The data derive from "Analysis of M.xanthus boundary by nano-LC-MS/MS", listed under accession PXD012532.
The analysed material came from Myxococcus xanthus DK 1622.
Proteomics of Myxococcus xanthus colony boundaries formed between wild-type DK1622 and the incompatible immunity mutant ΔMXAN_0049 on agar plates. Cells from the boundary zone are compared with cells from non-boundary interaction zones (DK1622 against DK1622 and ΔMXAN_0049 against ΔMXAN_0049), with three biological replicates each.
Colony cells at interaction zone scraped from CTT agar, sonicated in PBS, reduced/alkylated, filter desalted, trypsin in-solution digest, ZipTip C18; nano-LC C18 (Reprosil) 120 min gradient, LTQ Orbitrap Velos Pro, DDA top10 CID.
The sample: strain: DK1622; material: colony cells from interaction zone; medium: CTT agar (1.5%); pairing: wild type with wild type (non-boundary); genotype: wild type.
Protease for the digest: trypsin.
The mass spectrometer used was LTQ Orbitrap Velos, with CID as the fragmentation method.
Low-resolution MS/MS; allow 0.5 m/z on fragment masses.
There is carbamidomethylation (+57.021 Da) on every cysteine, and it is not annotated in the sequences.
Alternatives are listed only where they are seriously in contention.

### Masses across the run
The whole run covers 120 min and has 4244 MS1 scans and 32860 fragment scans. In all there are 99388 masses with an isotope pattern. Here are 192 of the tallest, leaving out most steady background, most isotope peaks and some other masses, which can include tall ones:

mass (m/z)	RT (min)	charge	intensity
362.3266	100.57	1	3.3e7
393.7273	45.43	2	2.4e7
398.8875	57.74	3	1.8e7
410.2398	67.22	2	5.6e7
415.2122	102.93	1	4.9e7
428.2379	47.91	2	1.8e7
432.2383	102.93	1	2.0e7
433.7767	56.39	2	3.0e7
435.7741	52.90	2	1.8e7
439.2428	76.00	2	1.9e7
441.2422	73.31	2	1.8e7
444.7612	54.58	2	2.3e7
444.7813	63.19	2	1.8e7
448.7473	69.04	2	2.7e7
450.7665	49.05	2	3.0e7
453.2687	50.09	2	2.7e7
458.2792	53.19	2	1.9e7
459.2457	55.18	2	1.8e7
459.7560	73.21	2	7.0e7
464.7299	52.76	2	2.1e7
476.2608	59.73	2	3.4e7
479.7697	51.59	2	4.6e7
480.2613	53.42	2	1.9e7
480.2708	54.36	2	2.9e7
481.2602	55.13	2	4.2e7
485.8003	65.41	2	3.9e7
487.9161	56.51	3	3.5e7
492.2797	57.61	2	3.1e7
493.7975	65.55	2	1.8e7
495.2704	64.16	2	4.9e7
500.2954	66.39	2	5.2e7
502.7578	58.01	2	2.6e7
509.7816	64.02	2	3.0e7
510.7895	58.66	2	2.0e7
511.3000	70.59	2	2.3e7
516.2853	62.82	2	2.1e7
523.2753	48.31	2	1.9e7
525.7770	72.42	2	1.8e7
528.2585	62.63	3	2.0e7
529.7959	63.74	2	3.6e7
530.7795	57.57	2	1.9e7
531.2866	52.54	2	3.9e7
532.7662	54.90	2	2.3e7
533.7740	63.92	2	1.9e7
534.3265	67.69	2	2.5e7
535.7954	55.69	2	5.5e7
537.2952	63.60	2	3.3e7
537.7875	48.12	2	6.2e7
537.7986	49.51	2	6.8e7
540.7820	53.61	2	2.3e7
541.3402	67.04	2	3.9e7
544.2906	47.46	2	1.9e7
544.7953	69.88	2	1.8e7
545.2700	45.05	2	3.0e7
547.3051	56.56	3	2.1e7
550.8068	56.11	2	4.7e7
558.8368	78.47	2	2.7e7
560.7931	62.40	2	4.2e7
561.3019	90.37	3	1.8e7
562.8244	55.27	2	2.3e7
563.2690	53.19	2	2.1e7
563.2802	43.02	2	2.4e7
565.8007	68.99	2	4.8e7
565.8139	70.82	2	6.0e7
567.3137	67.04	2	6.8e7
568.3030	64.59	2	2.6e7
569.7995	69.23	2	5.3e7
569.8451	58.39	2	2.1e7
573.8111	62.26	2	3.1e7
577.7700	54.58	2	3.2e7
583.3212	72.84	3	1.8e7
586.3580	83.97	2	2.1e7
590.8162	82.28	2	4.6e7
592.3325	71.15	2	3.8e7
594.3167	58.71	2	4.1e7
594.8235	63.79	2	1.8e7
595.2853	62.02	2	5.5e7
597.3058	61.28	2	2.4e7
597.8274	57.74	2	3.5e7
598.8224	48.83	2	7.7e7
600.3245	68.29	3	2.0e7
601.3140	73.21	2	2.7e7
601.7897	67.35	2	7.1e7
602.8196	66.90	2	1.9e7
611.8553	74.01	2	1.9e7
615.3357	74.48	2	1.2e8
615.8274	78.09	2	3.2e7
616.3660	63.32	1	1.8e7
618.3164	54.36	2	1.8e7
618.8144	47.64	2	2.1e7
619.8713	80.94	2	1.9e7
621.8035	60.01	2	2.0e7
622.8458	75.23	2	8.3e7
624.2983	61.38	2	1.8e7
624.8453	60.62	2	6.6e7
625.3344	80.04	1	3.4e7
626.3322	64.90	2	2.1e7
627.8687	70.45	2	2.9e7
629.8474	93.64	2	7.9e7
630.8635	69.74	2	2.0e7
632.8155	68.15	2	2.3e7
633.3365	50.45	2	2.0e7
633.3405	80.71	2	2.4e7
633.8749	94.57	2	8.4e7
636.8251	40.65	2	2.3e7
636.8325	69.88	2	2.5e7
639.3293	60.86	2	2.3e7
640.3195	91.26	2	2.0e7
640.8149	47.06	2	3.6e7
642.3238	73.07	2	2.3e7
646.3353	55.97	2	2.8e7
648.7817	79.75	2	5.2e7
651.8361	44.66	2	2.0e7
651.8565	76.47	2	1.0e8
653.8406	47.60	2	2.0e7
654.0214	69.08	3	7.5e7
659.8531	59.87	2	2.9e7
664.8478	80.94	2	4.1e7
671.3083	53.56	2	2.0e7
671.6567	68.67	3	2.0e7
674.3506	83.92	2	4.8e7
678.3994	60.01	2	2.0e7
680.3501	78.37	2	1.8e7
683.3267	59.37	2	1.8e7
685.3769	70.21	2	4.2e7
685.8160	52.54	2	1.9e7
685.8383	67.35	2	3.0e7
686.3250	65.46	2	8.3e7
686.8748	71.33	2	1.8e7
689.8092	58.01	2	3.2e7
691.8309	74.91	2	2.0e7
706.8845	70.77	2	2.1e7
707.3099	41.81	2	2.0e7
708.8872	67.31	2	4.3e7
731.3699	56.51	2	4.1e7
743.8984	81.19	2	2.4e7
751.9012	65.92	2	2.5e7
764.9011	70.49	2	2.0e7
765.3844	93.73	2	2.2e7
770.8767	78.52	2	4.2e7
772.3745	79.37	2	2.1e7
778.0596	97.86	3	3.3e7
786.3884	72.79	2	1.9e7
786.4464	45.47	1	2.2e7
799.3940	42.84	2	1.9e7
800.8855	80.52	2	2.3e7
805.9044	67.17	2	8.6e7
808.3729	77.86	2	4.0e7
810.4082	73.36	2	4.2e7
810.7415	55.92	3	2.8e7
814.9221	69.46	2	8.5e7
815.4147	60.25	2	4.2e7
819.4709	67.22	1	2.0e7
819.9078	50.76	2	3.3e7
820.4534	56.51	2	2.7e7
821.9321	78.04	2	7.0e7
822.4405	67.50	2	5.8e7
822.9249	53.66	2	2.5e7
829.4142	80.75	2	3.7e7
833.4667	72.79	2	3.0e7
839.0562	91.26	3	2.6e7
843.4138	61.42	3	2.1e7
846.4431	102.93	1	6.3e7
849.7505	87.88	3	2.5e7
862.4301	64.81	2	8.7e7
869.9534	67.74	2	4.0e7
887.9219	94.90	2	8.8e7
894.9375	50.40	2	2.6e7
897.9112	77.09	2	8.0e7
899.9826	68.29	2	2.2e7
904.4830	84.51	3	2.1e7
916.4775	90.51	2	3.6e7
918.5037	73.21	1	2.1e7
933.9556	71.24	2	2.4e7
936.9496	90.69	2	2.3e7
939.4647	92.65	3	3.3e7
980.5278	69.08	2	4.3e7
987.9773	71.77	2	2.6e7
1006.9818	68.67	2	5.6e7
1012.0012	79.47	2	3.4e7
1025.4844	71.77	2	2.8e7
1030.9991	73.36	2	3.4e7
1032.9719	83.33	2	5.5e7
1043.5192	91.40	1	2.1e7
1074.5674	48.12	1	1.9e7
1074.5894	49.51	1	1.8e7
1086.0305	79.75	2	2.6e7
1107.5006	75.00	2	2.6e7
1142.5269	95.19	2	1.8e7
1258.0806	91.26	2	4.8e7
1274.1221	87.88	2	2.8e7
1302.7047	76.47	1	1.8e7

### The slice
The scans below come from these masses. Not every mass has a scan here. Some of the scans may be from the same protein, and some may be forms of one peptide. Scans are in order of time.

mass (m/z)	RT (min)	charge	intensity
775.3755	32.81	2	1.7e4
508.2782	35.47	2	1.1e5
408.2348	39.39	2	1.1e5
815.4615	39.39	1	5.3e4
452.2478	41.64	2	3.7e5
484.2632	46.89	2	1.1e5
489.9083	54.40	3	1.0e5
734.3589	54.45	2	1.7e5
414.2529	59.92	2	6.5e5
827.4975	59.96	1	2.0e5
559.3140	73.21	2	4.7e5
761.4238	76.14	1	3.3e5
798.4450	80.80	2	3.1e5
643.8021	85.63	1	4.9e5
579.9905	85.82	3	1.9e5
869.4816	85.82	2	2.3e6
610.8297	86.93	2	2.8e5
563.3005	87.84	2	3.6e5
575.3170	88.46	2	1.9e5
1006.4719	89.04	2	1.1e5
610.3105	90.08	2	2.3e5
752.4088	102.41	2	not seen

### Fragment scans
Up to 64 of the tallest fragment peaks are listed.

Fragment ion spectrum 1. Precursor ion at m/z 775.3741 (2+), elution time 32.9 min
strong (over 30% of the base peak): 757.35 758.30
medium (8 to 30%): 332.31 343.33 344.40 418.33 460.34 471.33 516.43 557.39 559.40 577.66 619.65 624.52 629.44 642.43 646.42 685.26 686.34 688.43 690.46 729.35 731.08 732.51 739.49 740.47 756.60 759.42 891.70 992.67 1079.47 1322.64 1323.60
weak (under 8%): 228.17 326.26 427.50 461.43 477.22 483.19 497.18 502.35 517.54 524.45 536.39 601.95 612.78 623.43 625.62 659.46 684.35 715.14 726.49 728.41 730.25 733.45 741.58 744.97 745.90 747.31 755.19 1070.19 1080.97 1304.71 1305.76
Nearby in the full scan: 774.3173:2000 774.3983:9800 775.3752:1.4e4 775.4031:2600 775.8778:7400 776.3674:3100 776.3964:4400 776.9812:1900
Rank 1: VQDQSTSNASSIGQK
Chance of being right: 0.99
What each peak is:
1079.47 y11
1322.64 y13
992.67 y10
729.35 b7-NH3
1323.60 y13 isotope
642.43 b6-NH3
343.33 b3
891.70 y9
471.33 b4
332.31 y3
619.65 y6
690.46 y7
728.41 b7-H2O
659.46 b6
228.17 b2
427.50 y4-H2O
326.26 b3-NH3
730.25 b7-NH3 isotope
1305.76 y13-NH3
1304.71 y13-H2O

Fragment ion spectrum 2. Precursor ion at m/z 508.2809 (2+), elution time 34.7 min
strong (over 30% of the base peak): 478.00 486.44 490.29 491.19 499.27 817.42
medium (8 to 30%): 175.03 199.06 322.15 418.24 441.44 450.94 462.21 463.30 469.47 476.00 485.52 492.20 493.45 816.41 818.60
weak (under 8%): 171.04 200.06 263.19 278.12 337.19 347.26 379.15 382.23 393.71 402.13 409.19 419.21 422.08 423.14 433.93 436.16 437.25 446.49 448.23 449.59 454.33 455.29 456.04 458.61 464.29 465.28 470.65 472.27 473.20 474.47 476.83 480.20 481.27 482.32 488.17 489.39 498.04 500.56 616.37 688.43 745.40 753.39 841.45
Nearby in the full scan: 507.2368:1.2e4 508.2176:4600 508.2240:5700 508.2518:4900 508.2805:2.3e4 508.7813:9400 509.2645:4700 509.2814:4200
Rank 1: VVEGNVAATR
Chance of being right: 0.85
What each peak is:
817.42 y8
418.24 y4
818.60 y8 isotope
199.06 b2
175.03 y1
688.43 y7
482.32 b5-NH3
841.45 b9
347.26 y3
419.21 y4 isotope

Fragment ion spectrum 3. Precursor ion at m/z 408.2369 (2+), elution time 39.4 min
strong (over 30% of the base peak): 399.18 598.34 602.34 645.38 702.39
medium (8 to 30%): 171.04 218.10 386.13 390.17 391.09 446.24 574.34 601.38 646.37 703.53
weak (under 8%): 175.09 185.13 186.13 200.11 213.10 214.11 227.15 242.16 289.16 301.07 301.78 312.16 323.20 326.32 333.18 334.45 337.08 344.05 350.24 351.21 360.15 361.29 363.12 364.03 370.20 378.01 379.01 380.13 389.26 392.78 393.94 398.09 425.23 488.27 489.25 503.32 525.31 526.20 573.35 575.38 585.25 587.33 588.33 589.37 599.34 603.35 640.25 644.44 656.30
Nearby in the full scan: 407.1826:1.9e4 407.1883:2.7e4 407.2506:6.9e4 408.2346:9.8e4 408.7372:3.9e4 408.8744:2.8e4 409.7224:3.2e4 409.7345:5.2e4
Rank 1: LGAQLDAK
Chance of being right: 0.99
What each peak is:
399.18 parent-H2O++
702.39 y7
598.34 b6
645.38 y6
218.10 y2
574.34 y5
171.04 b2
646.37 y6 isotope
446.24 y4
703.53 y7 isotope
370.20 b4
242.16 b3
333.18 y3
599.34 b6 isotope
200.11 y2-H2O
575.38 y5 isotope

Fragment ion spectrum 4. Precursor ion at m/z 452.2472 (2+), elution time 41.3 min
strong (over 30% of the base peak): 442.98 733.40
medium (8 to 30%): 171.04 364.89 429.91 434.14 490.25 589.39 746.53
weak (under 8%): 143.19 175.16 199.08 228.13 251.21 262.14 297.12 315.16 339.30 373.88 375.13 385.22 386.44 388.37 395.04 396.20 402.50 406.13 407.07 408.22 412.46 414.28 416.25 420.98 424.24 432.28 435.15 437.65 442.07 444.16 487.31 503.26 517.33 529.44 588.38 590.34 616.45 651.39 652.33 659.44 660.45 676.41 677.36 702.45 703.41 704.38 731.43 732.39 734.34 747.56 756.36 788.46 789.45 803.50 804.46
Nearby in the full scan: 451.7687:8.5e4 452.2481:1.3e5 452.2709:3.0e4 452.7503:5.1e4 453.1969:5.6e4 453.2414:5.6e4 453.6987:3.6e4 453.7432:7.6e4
Rank 1: VAGSVDLSR
Chance of being right: 0.99
What each peak is:
442.98 parent-H2O++
733.40 y7
589.39 y5
171.04 b2
490.25 y4
804.46 y8
734.34 y7 isotope
676.41 y6
315.16 b4
414.28 b5
396.20 b5-H2O
143.19 a2
297.12 b4-H2O
175.16 y1
262.14 y2
228.13 b3
590.34 y5 isotope

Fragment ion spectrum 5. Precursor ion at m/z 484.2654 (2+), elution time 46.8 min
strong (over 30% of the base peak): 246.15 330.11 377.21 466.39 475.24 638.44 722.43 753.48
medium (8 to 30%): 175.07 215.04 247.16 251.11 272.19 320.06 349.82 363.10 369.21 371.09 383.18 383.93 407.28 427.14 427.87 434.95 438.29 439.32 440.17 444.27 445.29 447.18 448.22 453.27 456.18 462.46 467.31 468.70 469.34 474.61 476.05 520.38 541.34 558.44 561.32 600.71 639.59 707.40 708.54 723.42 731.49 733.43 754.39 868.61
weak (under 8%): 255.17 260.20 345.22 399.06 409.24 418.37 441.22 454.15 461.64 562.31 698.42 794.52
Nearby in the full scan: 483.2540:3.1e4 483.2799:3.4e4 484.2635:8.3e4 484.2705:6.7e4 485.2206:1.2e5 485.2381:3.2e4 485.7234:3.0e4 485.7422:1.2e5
Rank 1: VDDPGPVLR
Chance of being right: 0.70
What each peak is:
475.24 parent-H2O++
638.44 y6
330.11 b3
753.48 y7
377.21 y7++
434.95 y8++
541.34 y5
215.04 b2
639.59 y6 isotope
427.14 b4
754.39 y7 isotope
175.07 y1
369.21 y3-H2O
409.24 b4-H2O

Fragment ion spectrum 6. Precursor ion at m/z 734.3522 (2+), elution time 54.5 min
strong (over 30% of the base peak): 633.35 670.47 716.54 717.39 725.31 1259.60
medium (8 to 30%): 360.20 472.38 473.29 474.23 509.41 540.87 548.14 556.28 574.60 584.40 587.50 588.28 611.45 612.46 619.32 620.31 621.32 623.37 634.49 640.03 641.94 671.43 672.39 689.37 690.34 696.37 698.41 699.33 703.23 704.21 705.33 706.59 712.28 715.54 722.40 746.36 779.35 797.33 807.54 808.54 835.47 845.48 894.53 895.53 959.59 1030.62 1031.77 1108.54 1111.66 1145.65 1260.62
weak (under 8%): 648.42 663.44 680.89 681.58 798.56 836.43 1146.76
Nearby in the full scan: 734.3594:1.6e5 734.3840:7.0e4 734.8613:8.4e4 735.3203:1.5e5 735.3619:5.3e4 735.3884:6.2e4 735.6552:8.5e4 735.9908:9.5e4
Rank 1: AHNDANVLCLGQR
Chance of being right: 0.90
What each peak is:
725.31 parent-H2O++
1259.60 y11
633.35 y5
1260.62 y11 isotope
746.36 y6
959.59 y8
845.48 y7
1145.65 y10
722.40 b7
835.47 b8
1030.62 y9
623.37 b6
360.20 y3
473.29 y4
1108.54 b10
634.49 y5 isotope
1031.77 y9 isotope
1146.76 y10 isotope
836.43 b8 isotope

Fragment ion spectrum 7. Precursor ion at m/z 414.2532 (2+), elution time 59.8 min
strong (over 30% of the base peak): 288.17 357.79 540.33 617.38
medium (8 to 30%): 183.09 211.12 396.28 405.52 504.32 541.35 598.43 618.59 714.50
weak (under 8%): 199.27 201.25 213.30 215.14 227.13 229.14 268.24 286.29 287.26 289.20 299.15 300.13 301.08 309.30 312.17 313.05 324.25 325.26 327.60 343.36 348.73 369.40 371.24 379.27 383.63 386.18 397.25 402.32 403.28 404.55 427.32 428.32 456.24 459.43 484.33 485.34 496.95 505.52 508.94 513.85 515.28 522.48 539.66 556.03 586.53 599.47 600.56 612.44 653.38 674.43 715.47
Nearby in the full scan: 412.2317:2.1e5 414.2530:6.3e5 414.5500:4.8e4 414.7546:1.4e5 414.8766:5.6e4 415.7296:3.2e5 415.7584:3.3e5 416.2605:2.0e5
Rank 1: LPLTDLR
Chance of being right: 0.99
What each peak is:
357.79 y6++
288.17 y2
540.33 b5
617.38 y5
405.52 parent-H2O++
504.32 y4
714.50 y6
211.12 b2
541.35 b5 isotope
183.09 a2
324.25 b3
715.47 y6 isotope
386.18 y3-NH3
309.30 y5++
403.28 y3

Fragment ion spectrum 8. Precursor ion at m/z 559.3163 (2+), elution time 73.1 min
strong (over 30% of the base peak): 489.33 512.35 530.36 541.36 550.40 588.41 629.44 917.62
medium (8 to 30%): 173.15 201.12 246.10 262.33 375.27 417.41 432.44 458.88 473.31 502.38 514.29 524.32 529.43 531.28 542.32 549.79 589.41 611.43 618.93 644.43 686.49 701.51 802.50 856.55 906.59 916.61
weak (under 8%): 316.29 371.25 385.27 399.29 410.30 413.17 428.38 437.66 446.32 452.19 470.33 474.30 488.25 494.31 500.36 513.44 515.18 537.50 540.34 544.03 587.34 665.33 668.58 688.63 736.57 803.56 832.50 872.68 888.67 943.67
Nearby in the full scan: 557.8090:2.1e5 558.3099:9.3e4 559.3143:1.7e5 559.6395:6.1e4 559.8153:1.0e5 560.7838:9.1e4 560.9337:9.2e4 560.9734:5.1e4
Rank 1: SLDTLVGGLSR
Chance of being right: 0.99
What each peak is:
588.41 y6
489.33 y5
629.44 b6
530.36 b5
550.40 parent-H2O++
512.35 b5-H2O
917.62 y9
432.44 y4
802.50 y8
611.43 b6-H2O
686.49 b7
701.51 y7
201.12 b2
589.41 y6 isotope
262.33 y2
417.41 b4
531.28 b5 isotope
502.38 a5
173.15 a2
856.55 b9
375.27 y3
668.58 b7-H2O
803.56 y8 isotope
943.67 b10
399.29 b4-H2O
513.44 b5-H2O isotope
316.29 b3

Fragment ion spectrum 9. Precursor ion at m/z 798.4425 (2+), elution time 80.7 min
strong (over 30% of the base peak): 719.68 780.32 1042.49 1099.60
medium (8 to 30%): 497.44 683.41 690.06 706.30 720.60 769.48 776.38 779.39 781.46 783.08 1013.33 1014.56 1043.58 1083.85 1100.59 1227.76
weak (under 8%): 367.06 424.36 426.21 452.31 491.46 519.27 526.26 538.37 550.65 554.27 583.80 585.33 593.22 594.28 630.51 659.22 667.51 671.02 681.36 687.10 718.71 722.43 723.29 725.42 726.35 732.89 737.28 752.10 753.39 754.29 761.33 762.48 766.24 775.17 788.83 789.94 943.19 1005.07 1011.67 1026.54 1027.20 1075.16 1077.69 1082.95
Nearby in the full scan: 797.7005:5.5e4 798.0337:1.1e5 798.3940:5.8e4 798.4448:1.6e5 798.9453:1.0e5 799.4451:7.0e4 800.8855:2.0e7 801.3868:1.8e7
Rank 1: LAALQGPPDTIAAMVK
Chance of being right: 0.85
What each peak is:
1099.60 y11
1042.49 y10
706.30 y14++
1043.58 y10 isotope
1227.76 y12
1100.59 y11 isotope
497.44 b5
554.27 b6
519.27 y5
526.26 a6
1077.69 b11

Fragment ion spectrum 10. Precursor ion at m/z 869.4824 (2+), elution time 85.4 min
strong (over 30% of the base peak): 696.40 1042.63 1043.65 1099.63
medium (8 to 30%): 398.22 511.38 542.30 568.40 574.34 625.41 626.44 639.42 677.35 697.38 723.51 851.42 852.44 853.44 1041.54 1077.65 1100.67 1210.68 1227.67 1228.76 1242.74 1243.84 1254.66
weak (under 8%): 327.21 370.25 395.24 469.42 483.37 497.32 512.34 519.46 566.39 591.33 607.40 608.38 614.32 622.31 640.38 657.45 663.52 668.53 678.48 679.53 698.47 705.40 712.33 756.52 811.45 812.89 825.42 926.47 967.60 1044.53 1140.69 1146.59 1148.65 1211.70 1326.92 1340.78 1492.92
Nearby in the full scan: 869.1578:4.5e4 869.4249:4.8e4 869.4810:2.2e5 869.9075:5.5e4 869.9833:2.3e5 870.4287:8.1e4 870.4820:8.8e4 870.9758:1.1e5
Relative to scan 9, this peptide measures about 142.08 Da heavier. The peaks in common include that scan's y5, y10, y11 and y12. Shifted by that mass: that scan's b5 to 639.42 (b7 here), b6 to 696.40 (b8 here).
Rank 1: AALAALQGPPDTIAAMVK
Chance of being right: 0.90
What each peak is:
1042.63 y10
1099.63 y11
1043.65 y10 isotope
696.40 b8
1100.67 y11 isotope
639.42 b7
1227.67 y12
511.38 b6
398.22 b5
697.38 b8 isotope
1228.76 y12 isotope
1210.68 y12-NH3
640.38 b7 isotope
622.31 b7-NH3
1211.70 y12-NH3 isotope
519.46 y5
1340.78 y13
1492.92 b16
327.21 b4
483.37 a6
668.53 a8
370.25 a5

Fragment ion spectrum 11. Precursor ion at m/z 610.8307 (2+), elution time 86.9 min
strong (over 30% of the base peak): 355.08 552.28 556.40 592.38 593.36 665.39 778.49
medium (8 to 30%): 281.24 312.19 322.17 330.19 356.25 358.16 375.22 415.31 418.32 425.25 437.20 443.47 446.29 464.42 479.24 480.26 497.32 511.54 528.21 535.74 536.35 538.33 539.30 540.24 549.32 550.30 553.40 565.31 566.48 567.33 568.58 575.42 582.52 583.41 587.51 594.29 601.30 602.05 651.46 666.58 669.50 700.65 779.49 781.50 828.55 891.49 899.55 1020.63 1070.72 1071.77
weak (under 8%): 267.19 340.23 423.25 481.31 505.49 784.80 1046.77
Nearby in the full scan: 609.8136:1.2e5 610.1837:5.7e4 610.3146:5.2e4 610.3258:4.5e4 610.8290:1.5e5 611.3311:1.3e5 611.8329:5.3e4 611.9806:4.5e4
Rank 1: LSEILLDDFR
Chance of being right: 0.99
What each peak is:
665.39 y5
778.49 y6
552.28 y4
556.40 b5
602.05 parent-H2O++
446.29 y7++
891.49 y7
669.50 b6
322.17 y2
330.19 b3
538.33 b5-H2O
425.25 b4-H2O
666.58 y5 isotope
1020.63 y8
312.19 b3-H2O
415.31 a4
899.55 b8
779.49 y6 isotope
437.20 y3
651.46 b6-H2O
553.40 y4 isotope
1046.77 b9

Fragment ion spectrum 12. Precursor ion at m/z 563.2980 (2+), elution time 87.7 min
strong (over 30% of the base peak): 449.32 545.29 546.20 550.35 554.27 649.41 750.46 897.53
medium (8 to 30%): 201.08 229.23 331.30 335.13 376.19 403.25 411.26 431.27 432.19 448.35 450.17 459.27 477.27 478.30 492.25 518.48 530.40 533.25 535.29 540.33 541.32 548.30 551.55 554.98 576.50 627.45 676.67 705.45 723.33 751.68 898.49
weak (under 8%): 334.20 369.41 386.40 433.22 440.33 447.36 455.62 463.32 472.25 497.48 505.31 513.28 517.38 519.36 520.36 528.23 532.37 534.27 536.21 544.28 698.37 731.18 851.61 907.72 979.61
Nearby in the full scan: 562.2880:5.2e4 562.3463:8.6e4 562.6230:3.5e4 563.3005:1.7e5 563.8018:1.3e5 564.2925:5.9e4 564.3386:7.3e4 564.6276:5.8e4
Rank 1: DLFTVFQQK
Chance of being right: 0.99
What each peak is:
550.35 y4
554.27 parent-H2O++
750.46 y6
897.53 y7
449.32 y7++
649.41 y5
459.27 b4-H2O
376.19 b3
229.23 b2
477.27 b4
723.33 b6
403.25 y3
201.08 a2
898.49 y7 isotope
548.30 a5
705.45 b6-H2O
532.37 y4-H2O
851.61 b7
979.61 b8

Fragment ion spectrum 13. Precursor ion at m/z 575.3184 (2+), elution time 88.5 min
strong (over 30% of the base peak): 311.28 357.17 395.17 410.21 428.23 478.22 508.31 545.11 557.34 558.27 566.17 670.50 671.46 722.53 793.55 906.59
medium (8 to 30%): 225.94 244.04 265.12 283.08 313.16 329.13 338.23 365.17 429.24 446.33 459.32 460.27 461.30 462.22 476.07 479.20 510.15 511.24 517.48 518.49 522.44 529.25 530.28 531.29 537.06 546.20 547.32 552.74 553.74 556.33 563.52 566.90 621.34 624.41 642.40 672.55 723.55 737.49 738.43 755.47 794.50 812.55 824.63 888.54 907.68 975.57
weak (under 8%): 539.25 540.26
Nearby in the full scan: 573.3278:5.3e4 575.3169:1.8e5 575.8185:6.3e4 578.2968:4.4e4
Rank 1: NELATLLGYR
Chance of being right: 0.99
What each peak is:
793.55 y7
410.21 b4-H2O
566.17 parent-H2O++
906.59 y8
722.53 y6
395.17 y3
357.17 b3
508.31 y4
428.23 b4
311.28 y5++
755.47 b7
244.04 b2
624.41 b6-H2O
738.43 b7-NH3
338.23 y2
529.25 b5
518.49 y9++
621.34 y5
723.55 y6 isotope
888.54 y8-H2O
642.40 b6
975.57 b9
907.68 y8 isotope
429.24 b4 isotope
737.49 b7-H2O
511.24 b5-H2O
812.55 b8
329.13 a3

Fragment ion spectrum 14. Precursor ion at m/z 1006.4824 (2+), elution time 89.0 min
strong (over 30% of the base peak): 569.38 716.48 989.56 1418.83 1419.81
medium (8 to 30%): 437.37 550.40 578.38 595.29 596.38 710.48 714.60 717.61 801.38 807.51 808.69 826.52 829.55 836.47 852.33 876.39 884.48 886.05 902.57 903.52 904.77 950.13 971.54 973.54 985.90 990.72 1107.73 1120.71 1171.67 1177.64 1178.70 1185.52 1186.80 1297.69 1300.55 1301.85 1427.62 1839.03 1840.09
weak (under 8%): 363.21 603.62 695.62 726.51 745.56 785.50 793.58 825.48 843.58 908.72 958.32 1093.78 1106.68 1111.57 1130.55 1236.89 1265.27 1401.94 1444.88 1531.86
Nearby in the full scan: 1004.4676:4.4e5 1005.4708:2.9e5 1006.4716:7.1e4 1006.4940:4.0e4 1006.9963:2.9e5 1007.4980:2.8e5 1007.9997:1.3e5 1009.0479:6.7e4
Rank 1: no confident match

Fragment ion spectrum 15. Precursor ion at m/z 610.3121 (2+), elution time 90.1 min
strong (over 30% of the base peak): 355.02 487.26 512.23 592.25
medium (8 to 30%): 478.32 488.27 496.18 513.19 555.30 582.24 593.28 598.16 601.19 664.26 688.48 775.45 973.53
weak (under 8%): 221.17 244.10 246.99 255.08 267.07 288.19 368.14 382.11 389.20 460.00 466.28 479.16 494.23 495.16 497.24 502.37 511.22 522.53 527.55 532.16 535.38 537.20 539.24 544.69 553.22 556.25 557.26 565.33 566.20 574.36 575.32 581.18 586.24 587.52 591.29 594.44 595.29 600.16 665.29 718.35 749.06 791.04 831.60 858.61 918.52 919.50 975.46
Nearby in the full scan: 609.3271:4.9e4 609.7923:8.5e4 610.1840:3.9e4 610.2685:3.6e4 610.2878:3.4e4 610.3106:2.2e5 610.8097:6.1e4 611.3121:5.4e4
Rank 1: MDPTSWLTLR
Chance of being right: 0.99
What each peak is:
487.26 y8++
973.53 y8
601.19 parent-H2O++
478.32 y8-H2O++
775.45 y6
688.48 y5
246.99 b2
502.37 y4
389.20 y3
718.35 b6
532.16 b5
288.19 y2

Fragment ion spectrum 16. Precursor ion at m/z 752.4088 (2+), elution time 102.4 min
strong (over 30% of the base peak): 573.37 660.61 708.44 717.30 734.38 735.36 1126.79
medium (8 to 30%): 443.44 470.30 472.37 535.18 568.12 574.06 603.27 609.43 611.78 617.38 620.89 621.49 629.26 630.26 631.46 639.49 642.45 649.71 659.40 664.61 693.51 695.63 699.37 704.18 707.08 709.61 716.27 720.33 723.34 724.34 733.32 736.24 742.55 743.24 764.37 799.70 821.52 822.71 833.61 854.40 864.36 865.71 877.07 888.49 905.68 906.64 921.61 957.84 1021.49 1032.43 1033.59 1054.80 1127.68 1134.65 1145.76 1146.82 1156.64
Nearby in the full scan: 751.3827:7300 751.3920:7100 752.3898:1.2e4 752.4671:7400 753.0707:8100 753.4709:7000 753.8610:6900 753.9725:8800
Rank 1: unidentified

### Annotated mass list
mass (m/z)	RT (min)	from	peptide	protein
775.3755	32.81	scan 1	VQDQSTSNASSIGQK	Aminotransferase (Q1D6Z0)
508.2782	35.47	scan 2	VVEGNVAATR	FHA domain-containing protein (Q1DDX9)
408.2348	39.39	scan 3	LGAQLDAK	TonB dependent receptor (Q1DCQ0)
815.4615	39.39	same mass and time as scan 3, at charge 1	LGAQLDAK	TonB dependent receptor (Q1DCQ0)
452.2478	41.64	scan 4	VAGSVDLSR	TonB dependent receptor (Q1DCQ0)
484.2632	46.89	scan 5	VDDPGPVLR (uncertain)	Organic solvent tolerance protein (Q1D8U8), if the peptide is right
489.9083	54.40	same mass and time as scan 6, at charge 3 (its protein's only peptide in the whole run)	AHNDANVLCLGQR	rpiB (rests on one peptide)
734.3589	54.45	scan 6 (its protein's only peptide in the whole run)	AHNDANVLCLGQR	rpiB (rests on one peptide)
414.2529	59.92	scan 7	LPLTDLR	FHA domain-containing protein (Q1DDX9)
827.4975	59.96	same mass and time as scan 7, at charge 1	LPLTDLR	FHA domain-containing protein (Q1DDX9)
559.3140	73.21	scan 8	SLDTLVGGLSR	Organic solvent tolerance protein (Q1D8U8)
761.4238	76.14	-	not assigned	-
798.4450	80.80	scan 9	LAALQGPPDTIAAMVK	Aminotransferase (Q1D6Z0)
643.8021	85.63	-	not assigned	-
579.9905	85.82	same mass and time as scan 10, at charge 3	AALAALQGPPDTIAAMVK	Aminotransferase (Q1D6Z0)
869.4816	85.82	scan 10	AALAALQGPPDTIAAMVK	Aminotransferase (Q1D6Z0)
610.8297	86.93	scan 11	LSEILLDDFR	Aminotransferase (Q1D6Z0)
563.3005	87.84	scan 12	DLFTVFQQK	Peptidase, M3 (Thimet oligopeptidase) family (Q1D050)
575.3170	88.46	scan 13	NELATLLGYR	Peptidase, M3 (Thimet oligopeptidase) family (Q1D050)
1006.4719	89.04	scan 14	not assigned	-
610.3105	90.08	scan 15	MDPTSWLTLR	TonB dependent receptor (Q1DCQ0)
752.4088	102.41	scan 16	not assigned	-

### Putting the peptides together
- Scans 1, 9, 10 and 11: 4 peptides of Aminotransferase (MXAN_3386, Q1D6Z0). These scans cover residues 261-293 and 346-355 of its 396 residues.
- Scans 2 and 7: 2 peptides of FHA domain-containing protein (MXAN_0883, Q1DDX9). These scans cover residues 96-112 of its 232 residues.
- Scans 3, 4 and 15: 3 peptides of TonB dependent receptor (MXAN_1316, Q1DCQ0). These scans cover residues 145-153, 351-358 and 434-443 of its 671 residues.
- Scans 12 and 13: 2 peptides of Peptidase, M3 (Thimet oligopeptidase) family (MXAN_5836, Q1D050). These scans cover residues 283-292 and 630-638 of its 687 residues.